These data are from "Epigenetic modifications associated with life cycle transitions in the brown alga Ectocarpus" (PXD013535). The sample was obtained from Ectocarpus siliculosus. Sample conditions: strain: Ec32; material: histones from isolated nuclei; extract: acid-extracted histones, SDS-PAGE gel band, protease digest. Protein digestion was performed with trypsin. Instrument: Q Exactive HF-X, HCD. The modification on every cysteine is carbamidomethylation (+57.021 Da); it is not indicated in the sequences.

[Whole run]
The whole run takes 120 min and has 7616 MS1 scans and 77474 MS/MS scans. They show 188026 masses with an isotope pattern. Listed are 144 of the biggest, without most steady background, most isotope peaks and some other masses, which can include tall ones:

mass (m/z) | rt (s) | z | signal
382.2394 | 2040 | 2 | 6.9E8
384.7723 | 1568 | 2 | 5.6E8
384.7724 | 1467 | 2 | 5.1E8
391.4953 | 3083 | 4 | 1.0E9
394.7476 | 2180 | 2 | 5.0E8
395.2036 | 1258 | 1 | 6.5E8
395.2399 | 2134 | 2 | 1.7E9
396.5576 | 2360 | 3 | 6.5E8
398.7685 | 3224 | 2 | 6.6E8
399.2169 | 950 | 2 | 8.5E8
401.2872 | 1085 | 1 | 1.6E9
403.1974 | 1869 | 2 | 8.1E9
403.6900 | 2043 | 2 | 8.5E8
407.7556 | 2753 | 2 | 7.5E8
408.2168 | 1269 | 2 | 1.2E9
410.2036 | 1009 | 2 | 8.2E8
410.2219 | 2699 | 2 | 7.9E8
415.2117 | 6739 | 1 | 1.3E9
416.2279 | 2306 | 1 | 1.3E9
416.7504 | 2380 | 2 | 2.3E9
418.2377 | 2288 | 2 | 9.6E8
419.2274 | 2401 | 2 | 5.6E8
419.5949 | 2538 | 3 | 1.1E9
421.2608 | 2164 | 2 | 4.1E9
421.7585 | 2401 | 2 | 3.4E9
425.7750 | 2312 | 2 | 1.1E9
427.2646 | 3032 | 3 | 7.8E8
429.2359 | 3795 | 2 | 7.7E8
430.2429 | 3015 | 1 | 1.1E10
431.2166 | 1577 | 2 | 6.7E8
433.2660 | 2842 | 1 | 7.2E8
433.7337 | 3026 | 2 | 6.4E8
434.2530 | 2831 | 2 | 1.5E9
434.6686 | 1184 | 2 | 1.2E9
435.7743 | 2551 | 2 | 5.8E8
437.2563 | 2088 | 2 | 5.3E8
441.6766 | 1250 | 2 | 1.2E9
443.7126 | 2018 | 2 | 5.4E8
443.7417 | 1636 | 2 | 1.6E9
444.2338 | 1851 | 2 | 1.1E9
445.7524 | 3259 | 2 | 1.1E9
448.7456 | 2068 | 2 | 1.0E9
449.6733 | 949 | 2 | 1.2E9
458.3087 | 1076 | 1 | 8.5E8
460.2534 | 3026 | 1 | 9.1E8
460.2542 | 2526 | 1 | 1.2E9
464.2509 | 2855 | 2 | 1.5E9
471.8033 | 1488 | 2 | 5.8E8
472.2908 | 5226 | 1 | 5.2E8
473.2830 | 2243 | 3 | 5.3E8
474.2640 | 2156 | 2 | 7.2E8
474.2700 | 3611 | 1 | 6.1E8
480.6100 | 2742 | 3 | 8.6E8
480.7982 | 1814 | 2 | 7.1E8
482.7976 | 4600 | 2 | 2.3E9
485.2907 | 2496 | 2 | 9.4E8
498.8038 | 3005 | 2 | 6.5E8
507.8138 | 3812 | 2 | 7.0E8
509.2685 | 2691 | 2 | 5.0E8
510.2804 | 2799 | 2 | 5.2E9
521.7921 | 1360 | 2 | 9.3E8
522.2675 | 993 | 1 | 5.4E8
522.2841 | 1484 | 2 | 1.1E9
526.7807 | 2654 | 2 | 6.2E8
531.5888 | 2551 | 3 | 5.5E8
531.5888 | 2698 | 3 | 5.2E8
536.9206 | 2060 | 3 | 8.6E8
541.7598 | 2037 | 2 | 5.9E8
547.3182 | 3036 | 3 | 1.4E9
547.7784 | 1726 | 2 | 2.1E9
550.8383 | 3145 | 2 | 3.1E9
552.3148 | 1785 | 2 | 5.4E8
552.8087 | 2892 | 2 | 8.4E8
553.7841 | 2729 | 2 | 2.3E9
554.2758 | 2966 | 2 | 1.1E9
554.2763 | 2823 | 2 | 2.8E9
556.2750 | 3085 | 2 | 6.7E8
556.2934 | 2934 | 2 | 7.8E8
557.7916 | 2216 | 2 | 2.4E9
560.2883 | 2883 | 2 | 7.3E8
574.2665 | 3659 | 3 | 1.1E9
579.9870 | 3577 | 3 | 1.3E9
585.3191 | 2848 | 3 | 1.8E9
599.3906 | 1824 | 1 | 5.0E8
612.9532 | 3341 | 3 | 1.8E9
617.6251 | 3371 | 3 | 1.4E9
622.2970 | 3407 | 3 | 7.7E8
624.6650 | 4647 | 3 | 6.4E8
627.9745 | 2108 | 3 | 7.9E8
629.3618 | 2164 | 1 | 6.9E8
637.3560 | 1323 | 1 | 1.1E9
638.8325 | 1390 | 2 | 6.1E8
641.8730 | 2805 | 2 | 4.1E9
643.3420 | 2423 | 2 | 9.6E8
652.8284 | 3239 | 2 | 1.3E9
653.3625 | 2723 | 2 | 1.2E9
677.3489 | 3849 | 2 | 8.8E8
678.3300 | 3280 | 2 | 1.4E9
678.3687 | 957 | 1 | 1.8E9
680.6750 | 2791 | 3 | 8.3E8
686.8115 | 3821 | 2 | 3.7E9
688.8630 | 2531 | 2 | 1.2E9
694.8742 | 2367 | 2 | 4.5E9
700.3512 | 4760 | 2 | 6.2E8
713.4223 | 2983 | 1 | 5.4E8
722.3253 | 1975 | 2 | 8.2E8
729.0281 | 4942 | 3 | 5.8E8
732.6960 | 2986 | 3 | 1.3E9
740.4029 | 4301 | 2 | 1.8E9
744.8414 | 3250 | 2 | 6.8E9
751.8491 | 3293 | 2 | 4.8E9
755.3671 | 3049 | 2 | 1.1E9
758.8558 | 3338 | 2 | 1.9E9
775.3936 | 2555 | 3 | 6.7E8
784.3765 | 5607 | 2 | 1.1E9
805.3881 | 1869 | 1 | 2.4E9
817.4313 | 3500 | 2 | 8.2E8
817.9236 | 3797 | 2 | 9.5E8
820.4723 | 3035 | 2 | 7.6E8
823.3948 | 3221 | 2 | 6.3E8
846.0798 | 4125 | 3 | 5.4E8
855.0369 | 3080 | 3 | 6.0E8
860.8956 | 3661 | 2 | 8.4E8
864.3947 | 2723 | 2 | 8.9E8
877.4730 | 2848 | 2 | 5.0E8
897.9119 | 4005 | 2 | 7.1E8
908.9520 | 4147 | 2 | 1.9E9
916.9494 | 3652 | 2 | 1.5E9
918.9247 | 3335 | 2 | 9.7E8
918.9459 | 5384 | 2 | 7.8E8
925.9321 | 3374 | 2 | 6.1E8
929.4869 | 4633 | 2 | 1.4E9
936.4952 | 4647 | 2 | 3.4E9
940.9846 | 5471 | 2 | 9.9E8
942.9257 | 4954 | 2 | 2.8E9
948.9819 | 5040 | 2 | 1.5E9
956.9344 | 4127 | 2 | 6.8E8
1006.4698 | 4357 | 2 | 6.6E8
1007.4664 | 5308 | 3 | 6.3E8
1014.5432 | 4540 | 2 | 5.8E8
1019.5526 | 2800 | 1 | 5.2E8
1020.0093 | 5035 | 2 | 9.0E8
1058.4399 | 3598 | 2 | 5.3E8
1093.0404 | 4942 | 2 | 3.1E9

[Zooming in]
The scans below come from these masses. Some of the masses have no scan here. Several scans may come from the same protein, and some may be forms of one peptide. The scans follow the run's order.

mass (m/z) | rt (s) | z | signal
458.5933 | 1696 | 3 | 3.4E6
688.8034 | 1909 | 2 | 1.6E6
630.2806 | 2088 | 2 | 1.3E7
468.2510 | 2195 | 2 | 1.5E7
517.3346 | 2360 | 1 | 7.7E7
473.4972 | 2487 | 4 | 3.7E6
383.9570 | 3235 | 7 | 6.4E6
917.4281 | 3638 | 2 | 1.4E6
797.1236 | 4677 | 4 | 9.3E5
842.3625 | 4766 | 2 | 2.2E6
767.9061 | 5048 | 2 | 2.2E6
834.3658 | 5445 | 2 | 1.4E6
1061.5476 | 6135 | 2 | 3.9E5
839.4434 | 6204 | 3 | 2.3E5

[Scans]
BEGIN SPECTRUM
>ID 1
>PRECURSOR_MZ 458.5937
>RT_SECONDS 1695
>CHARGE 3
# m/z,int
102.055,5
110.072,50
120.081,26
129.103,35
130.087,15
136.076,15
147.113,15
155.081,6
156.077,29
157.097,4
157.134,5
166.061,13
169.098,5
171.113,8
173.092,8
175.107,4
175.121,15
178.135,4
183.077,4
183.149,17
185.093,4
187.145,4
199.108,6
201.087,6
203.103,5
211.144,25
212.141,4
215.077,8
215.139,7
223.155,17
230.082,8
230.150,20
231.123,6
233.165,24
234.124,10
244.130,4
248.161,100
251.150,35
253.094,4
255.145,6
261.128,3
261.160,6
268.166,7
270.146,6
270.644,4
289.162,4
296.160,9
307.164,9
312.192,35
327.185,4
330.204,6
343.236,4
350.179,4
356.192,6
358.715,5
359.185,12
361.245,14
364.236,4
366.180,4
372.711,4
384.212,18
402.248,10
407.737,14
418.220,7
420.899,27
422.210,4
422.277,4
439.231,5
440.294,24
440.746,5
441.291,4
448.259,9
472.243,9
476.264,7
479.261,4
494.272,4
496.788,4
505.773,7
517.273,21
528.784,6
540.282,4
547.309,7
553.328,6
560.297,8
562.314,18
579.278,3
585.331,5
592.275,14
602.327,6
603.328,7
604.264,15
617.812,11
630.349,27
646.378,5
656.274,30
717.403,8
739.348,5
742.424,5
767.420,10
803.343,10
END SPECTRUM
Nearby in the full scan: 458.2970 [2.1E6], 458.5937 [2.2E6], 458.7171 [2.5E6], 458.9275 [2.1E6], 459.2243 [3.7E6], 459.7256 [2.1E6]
Ranked matches:
1) LHIDKHIDVQR - 0.99
Labelled peaks: 110.072 imm. H | 175.121 y1 | 223.155 a2 | 251.150 b2 | 364.236 b3 | 366.180 internal HID | 372.711 b6++ | 384.212 y6++ | 402.248 y3 | 420.899 y10+++ | 448.259 y7++ | 479.261 b4 | 494.272 internal HIDK | 505.773 y8++ | 517.273 y4 | 562.314 y9++ | 767.420 y6

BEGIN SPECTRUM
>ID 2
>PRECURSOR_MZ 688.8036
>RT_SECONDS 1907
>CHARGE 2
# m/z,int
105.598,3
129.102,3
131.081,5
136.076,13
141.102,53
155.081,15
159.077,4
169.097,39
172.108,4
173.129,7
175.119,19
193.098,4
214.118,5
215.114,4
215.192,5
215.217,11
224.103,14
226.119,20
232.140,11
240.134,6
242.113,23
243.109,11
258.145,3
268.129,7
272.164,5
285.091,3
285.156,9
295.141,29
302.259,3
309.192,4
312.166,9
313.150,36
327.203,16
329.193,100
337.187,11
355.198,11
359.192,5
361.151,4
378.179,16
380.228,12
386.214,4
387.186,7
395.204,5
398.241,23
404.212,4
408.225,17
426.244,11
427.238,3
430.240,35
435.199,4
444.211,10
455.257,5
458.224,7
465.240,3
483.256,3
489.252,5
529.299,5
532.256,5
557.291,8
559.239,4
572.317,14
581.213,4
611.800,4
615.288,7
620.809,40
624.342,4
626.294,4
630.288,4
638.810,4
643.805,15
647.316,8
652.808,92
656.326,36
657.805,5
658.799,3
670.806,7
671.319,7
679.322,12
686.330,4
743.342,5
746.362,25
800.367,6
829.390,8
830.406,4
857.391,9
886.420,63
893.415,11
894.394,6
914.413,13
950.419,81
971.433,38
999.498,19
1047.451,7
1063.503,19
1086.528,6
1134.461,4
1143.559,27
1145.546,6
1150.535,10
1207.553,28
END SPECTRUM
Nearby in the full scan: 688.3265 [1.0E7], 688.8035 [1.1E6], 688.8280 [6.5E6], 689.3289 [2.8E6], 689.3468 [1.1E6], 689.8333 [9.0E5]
Ranked matches:
1) AGGGYGGGGGAGYYGR - 0.90
Labelled peaks: 136.076 imm. Y | 175.119 y1 | 215.114 y2-NH3 | 232.140 y2 | 243.109 b4 | 378.179 y3-NH3 | 395.204 y3 | 559.239 y12-NH3++ | 615.288 y5 | 686.330 y6 | 743.342 y7 | 800.367 y8 | 857.391 y9 | 914.413 y10 | 971.433 y11

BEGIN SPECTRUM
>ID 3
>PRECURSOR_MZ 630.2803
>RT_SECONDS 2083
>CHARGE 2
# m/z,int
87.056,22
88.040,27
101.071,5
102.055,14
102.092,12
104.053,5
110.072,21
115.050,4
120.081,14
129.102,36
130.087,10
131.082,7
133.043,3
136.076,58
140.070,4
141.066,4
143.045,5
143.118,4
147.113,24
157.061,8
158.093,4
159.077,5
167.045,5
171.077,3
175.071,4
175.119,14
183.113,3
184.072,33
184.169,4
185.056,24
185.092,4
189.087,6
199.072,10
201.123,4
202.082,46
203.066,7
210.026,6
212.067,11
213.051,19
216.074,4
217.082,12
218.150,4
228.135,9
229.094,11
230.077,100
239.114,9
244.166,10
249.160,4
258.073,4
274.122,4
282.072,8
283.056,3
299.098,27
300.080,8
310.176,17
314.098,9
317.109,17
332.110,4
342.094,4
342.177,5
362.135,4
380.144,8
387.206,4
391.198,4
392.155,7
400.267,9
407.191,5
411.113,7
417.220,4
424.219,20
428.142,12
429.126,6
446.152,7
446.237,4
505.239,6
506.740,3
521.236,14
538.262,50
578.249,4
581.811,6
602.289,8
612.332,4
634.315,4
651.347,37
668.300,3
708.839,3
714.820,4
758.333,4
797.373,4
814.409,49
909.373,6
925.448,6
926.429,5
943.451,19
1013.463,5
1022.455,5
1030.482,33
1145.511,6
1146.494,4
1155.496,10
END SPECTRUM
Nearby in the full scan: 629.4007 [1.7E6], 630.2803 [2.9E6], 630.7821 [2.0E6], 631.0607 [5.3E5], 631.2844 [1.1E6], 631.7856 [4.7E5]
Ranked matches:
1) NDSEYINNYK - 0.99
Labelled peaks: 87.056 a1 | 88.040 imm. D | 102.055 imm. E | 129.102 y1-H2O | 130.087 y1-NH3 | 136.076 imm. Y | 147.113 y1 | 175.071 internal DS-CO | 185.056 internal DS-H2O | 189.087 internal SE-CO | 199.072 internal SE-H2O | 202.082 a2 | 203.066 internal DS | 212.067 b2-H2O | 213.051 b2-NH3 | 217.082 internal SE | 228.135 internal IN | 229.094 internal NN | 230.077 b2 | 299.098 b3-H2O | 300.080 b3-NH3 | 310.176 y2 | 314.098 internal DSE-H2O | 317.109 b3 | 332.110 internal DSE | 342.177 internal INN | 362.135 internal SEY-H2O | 380.144 internal SEY | 391.198 internal YIN | 392.155 internal NNY | 407.191 y3-NH3 | 424.219 y3 | 428.142 b4-H2O | 429.126 b4-NH3 | 446.152 b4 | 505.239 internal YINN | 506.740 y8-H2O++ | 521.236 y4-NH3 | 538.262 y4 | 634.315 y5-NH3 | 651.347 y5 | 814.409 y6 | 925.448 y7-H2O | 926.429 y7-NH3 | 943.451 y7 | 1013.463 y8-NH3 | 1030.482 y8 | 1145.511 y9

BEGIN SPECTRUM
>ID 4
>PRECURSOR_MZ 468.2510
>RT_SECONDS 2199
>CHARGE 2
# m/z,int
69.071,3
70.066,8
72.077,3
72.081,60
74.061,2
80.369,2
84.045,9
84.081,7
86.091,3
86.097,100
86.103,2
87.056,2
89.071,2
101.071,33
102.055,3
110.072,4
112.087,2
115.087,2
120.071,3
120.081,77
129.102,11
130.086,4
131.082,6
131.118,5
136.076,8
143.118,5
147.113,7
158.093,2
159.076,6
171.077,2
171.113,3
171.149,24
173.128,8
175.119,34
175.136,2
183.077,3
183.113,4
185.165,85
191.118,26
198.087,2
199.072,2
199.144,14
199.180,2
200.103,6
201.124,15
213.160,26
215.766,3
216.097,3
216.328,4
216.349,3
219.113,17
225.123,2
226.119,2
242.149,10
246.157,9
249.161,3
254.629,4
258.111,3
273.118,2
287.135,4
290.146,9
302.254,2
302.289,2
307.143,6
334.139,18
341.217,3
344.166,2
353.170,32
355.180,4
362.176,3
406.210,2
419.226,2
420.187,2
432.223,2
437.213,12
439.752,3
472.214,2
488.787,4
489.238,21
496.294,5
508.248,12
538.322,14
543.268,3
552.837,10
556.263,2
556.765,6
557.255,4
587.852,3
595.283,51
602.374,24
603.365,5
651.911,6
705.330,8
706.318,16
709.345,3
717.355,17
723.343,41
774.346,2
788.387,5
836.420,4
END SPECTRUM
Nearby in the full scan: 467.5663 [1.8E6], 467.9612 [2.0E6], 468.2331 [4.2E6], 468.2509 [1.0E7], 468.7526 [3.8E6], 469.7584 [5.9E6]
Ranked matches:
1) VLQSAFDR - 0.99
Labelled peaks: 72.081 imm. V | 84.045 imm. Q-NH3 | 86.097 imm. L/I | 101.071 imm. Q | 112.087 imm. R-NH3 | 120.081 imm. F | 131.082 internal SA-CO | 158.093 y1-NH3 | 159.076 internal SA | 175.119 y1 | 185.165 a2 | 191.118 internal AF-CO | 198.087 internal QS-H2O | 213.160 b2 | 216.097 internal QS | 219.113 internal AF | 242.149 internal LQ | 254.629 y4++ | 273.118 y2-NH3 | 287.135 internal QSA | 290.146 y2 | 334.139 internal AFD | 341.217 b3 | 353.170 y6-H2O++ | 362.176 y6++ | 420.187 y3-NH3 | 437.213 y3 | 508.248 y4 | 595.283 y5 | 705.330 y6-H2O | 706.318 y6-NH3 | 723.343 y6 | 836.420 y7

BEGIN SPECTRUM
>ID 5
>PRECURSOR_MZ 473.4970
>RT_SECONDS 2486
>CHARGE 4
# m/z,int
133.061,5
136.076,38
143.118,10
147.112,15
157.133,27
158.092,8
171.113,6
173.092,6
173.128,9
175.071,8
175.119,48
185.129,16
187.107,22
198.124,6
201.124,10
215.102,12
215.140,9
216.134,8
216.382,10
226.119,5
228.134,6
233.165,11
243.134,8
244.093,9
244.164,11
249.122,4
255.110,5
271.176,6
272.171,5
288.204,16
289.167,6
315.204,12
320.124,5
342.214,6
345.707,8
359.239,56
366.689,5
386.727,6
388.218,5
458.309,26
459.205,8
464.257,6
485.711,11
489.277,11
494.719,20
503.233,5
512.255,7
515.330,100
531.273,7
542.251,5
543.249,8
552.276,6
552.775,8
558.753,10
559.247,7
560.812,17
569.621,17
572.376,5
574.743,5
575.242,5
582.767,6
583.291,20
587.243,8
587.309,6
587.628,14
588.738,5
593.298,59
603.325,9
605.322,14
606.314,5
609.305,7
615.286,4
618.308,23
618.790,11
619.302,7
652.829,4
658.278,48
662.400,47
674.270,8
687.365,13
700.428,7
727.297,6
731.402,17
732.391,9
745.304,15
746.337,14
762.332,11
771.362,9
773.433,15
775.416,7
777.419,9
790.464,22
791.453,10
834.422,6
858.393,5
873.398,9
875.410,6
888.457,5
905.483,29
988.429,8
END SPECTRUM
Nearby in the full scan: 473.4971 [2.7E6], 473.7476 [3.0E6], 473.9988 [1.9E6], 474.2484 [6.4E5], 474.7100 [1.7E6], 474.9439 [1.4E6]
Ranked matches: none found

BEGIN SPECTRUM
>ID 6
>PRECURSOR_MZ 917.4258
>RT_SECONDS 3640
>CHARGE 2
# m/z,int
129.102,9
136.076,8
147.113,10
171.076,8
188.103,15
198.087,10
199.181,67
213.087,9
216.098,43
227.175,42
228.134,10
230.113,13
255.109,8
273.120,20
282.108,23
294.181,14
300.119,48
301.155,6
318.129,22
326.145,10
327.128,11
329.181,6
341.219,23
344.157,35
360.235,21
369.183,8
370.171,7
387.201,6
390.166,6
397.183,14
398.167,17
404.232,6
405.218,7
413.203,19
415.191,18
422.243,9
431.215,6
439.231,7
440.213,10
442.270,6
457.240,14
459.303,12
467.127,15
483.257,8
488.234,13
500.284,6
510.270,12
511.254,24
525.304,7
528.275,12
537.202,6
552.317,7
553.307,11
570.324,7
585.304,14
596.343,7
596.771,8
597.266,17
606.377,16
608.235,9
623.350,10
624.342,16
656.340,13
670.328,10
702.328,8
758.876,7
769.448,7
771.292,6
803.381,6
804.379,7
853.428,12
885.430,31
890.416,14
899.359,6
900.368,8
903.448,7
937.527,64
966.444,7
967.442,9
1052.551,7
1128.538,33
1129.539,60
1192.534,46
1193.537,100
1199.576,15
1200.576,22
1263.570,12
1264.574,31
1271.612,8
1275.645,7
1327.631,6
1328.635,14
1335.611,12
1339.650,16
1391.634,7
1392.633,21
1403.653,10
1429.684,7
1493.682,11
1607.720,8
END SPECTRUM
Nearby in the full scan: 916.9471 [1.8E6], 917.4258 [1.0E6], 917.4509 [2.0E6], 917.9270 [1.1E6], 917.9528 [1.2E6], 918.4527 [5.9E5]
Ranked matches:
1) [Acetyl]-STSIGM[Oxidation]M[Oxidation]DPAYFVGRK - 0.99
Labelled peaks: 129.102 y1-H2O | 136.076 imm. Y | 147.113 y1 | 213.087 b2-H2O | 300.119 b3-H2O | 318.129 b3 | 360.235 y3 | 413.203 b4-H2O | 431.215 b4 | 442.270 y4-NH3 | 459.303 y4 | 467.127 internal GM[Oxidation]M[Oxidation]D | 488.234 b5 | 606.377 y5 | 670.328 y12-CH4SO++ | 702.328 y12++ | 758.876 y13++ | 769.448 y6 | 885.430 prec-CH4SO++ | 937.527 y8 | 1052.551 y9 | 1199.576 y10 | 1200.576 y10 iso1 | 1328.635 y11-H2O | 1339.650 y12-CH4SO | 1403.653 y12
Probably mixed in: LINTGAAPEYM[Oxidation]AYQFK, charge 2, m/z 916.95; its peaks: 227.175 b2 | 294.181 y2 | 341.219 b3 | 422.243 y3 | 570.324 b6 | 585.304 y4 | 656.340 y5 | 803.381 y6 | 966.444 y7 | 1192.534 y9 | 1263.570 y10 | 1391.634 y12

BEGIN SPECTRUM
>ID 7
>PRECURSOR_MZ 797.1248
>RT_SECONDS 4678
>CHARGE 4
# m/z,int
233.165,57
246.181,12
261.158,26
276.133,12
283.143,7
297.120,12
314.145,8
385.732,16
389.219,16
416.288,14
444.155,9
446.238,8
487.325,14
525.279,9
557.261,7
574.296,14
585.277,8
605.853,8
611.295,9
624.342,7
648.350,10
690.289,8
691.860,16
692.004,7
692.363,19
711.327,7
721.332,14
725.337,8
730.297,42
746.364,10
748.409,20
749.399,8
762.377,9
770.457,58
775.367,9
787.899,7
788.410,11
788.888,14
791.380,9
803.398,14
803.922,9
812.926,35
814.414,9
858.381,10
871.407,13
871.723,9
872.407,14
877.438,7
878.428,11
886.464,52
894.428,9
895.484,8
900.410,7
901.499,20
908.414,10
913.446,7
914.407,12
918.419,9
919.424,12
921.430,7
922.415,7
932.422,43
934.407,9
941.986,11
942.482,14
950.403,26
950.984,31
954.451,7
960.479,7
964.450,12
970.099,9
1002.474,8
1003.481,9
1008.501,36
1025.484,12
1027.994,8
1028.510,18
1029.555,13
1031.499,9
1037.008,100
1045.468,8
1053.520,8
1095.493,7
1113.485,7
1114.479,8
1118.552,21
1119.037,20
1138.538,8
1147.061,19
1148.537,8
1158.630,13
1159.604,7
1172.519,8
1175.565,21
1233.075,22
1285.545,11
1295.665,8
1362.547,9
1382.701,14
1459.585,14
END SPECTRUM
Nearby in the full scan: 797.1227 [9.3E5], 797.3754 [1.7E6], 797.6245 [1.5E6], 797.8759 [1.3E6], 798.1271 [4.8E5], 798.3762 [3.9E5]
Ranked matches: unknown

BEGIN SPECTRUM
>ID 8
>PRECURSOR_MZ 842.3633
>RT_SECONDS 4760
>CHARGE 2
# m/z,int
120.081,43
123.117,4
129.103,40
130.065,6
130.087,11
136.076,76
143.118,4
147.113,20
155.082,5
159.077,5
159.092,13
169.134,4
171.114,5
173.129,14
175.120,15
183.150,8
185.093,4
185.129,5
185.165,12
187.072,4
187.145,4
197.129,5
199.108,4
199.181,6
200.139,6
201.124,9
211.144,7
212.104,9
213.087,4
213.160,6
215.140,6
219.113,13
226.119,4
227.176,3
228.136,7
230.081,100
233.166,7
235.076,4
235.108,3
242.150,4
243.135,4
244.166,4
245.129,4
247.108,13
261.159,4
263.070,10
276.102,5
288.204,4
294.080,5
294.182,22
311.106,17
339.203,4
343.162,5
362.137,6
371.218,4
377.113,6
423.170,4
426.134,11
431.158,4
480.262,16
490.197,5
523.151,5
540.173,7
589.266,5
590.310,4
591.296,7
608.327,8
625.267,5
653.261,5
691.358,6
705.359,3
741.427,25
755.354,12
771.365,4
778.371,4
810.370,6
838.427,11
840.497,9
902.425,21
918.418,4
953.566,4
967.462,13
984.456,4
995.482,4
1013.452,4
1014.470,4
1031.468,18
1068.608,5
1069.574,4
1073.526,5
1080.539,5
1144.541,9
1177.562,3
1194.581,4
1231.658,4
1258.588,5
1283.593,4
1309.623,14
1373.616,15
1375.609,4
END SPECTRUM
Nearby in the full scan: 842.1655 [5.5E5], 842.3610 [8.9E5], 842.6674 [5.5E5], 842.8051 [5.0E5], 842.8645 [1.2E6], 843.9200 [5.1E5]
Ranked matches:
1) YM[Oxidation]DNLEFM[Oxidation]QWFK - 0.99
Labelled peaks: 120.081 imm. F | 129.103 y1-H2O | 130.087 y1-NH3 | 136.076 imm. Y | 147.113 y1 | 159.092 imm. W | 247.108 b2-CH4SO | 294.182 y2 | 311.106 b2 | 343.162 internal DNL | 362.137 b3-CH4SO | 377.113 internal M[Oxidation]DN | 423.170 internal FM[Oxidation]Q | 426.134 b3 | 480.262 y3 | 490.197 internal M[Oxidation]DNL | 523.151 b4-NH3 | 540.173 b4 | 589.266 b5-CH4SO | 590.310 y4-H2O | 591.296 y4-NH3 | 608.327 y4 | 625.267 a5 | 653.261 b5 | 691.358 y5-CH4SO | 755.354 y5 | 810.370 prec-CH4SO++ | 838.427 y6-CH4SO | 902.425 y6 | 967.462 y7-CH4SO | 1013.452 y7-H2O | 1031.468 y7 | 1144.541 y8 | 1258.588 y9 | 1309.623 y10-CH4SO | 1373.616 y10

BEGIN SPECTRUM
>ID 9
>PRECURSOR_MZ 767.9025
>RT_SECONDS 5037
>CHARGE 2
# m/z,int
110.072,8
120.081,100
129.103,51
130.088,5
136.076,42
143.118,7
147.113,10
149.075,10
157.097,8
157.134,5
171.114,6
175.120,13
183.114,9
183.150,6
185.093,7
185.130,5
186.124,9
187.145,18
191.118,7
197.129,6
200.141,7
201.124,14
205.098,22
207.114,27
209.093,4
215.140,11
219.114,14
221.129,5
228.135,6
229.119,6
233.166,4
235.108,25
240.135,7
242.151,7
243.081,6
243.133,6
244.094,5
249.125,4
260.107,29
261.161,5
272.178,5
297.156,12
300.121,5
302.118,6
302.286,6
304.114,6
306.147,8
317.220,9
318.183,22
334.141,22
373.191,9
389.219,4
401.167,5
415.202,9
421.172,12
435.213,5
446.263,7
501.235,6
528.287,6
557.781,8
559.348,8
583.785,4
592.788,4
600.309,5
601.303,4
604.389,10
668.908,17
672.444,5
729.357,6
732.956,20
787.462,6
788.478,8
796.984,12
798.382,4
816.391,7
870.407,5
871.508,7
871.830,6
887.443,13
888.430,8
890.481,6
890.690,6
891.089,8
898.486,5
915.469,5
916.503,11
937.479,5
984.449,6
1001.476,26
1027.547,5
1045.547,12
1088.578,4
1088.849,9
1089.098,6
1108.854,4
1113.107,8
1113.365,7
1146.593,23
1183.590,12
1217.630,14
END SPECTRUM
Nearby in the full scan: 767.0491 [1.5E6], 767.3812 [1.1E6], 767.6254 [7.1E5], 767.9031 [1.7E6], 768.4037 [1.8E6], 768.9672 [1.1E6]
Ranked matches:
1) FGLATEEDILEGLK - 0.99
Labelled peaks: 120.081 imm. F | 129.103 y1-H2O | 130.088 y1-NH3 | 147.113 y1 | 205.098 b2 | 242.151 internal GLA | 317.220 y3 | 318.183 b3 | 389.219 b4 | 446.263 y4 | 559.348 y5 | 600.309 y11-H2O++ | 601.303 b6-H2O | 787.462 y7 | 898.486 y8-H2O | 916.503 y8 | 1045.547 y9 | 1146.593 y10 | 1217.630 y11

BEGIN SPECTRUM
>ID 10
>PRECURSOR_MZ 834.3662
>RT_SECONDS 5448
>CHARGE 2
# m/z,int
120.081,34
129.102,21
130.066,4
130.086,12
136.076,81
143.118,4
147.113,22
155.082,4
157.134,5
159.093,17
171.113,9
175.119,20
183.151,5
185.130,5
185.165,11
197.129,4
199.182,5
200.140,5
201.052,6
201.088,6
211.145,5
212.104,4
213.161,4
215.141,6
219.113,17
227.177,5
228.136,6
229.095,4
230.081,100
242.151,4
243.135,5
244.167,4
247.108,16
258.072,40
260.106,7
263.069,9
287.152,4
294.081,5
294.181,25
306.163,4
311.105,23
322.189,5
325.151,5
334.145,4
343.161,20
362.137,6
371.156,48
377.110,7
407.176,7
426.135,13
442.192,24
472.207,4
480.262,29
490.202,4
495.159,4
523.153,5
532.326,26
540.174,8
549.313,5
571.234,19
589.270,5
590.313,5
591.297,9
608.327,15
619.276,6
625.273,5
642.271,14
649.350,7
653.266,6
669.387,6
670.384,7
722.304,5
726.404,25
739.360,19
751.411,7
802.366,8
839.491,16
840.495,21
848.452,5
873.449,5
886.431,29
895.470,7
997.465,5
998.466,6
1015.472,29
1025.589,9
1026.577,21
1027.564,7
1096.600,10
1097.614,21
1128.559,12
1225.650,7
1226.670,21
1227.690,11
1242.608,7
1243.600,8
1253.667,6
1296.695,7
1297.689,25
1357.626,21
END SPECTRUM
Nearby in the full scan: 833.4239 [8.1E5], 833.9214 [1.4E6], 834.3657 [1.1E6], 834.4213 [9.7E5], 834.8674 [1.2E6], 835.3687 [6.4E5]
Compared with scan 8, the neutral mass is about 15.99 Da lighter. The peaks in common include scan 8's b2, b3, b4, b5, y1, y2, y3 and y4. Shifted by that mass: scan 8's y5 to 739.360, y6 to 886.431, y7 to 1015.472, y8 to 1128.559, y9 to 1242.608.
Ranked matches:
1) YM[Oxidation]DNLEFMQWFK - 0.99
Labelled peaks: 120.081 imm. F | 129.102 y1-H2O | 130.086 y1-NH3 | 136.076 imm. Y | 147.113 y1 | 159.093 imm. W | 247.108 b2-CH4SO | 294.181 y2 | 311.105 b2 | 343.161 internal DNL | 362.137 b3-CH4SO | 377.110 internal M[Oxidation]DN | 407.176 internal FMQ | 426.135 b3 | 472.207 internal DNLE | 480.262 y3 | 523.153 b4-NH3 | 540.174 b4 | 590.313 y4-H2O | 591.297 y4-NH3 | 608.327 y4 | 653.266 b5 | 739.360 y5 | 802.366 prec-CH4SO++ | 886.431 y6 | 997.465 y7-H2O | 998.466 y7-H2O iso1 | 1015.472 y7 | 1128.559 y8 | 1242.608 y9 | 1357.626 y10

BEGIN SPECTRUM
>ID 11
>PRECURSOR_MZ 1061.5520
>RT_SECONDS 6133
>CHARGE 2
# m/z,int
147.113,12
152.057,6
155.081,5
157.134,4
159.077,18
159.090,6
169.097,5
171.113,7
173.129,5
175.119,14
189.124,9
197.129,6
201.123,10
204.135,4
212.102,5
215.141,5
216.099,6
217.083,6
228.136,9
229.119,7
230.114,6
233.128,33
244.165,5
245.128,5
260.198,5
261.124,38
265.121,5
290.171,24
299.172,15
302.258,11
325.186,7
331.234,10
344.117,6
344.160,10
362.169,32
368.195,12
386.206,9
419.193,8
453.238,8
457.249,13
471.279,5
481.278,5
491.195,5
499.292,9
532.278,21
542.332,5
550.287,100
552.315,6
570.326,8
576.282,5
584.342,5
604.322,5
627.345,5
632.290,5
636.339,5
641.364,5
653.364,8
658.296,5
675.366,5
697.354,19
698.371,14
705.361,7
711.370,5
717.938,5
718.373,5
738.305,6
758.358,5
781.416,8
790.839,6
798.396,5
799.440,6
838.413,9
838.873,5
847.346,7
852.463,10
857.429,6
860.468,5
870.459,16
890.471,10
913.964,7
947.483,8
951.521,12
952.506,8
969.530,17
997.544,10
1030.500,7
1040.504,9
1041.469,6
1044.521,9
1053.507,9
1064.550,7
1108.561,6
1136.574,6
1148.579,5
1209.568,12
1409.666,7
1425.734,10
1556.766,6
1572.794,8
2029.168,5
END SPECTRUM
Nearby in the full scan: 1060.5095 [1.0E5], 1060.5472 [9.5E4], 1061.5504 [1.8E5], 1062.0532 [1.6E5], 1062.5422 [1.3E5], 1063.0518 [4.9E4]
Ranked matches: none found

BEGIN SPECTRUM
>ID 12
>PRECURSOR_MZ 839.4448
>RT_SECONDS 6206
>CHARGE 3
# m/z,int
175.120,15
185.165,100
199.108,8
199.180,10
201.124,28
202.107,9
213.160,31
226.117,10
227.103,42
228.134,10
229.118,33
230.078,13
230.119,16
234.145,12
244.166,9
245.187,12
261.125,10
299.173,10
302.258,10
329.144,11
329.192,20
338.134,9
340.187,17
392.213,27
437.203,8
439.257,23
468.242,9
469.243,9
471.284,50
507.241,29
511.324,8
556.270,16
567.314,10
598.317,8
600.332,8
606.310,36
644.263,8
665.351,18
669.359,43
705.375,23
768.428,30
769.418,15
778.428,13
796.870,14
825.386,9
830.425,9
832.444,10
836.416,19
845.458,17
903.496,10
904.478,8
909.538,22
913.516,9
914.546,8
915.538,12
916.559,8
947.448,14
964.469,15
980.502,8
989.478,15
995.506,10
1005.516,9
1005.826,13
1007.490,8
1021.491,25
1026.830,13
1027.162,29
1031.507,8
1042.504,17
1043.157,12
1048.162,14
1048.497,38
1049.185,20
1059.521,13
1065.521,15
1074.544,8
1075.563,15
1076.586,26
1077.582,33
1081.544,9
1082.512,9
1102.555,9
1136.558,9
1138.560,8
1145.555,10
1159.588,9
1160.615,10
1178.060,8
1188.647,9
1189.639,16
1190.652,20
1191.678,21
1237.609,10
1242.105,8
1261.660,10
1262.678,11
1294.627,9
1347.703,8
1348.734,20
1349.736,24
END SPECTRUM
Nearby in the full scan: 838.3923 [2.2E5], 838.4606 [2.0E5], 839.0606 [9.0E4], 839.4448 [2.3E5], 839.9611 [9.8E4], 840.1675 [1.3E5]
Ranked matches: none found
Seems to contain ions of: VINDNFGIKEALM[Oxidation]TTVHAM[Oxidation]TATQMVVDGTSK, charge 4, m/z 839.42; its peaks: 213.160 b2 | 234.145 y2 | 392.213 y4 | 507.241 y5 | 556.270 b5 | 606.310 y6 | 705.375 y7 | 836.416 y8 | 1065.521 y10 | 1136.558 y11 | 1237.609 y12

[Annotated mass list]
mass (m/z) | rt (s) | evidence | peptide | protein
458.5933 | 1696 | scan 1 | LHIDKHIDVQR | Microtubule-associated protein EB1 (D7FHD5)
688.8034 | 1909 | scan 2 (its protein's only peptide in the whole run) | AGGGYGGGGGAGYYGR | SAP domain-containing protein (D7FVT9) (rests on one peptide)
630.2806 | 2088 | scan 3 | NDSEYINNYK | Microtubule-associated protein EB1 (D7FHD5)
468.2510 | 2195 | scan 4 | VLQSAFDR | Microtubule-associated protein EB1 (D7FHD5)
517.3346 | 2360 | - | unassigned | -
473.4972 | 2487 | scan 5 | unassigned | -
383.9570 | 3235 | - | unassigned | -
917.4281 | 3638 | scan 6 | [Acetyl]-STSIGM[Oxidation]M[Oxidation]DPAYFVGRK | Microtubule-associated protein EB1 (D7FHD5)
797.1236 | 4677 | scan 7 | unassigned | -
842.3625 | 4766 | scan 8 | YM[Oxidation]DNLEFM[Oxidation]QWFK | Microtubule-associated protein EB1 (D7FHD5)
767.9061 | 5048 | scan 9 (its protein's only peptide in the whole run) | FGLATEEDILEGLK | Pdi4 (rests on one peptide)
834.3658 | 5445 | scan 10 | YM[Oxidation]DNLEFMQWFK | Microtubule-associated protein EB1 (D7FHD5)
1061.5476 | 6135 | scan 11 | unassigned | -
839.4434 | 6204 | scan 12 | unassigned | -

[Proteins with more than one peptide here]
- Scans 1, 3, 4, 6, 8 and 10: 5 peptides of Microtubule-associated protein EB1 (Esi_0107_0056, D7FHD5). These scans cover residues 2-17, 66-94 and 100-111 of its 317 residues.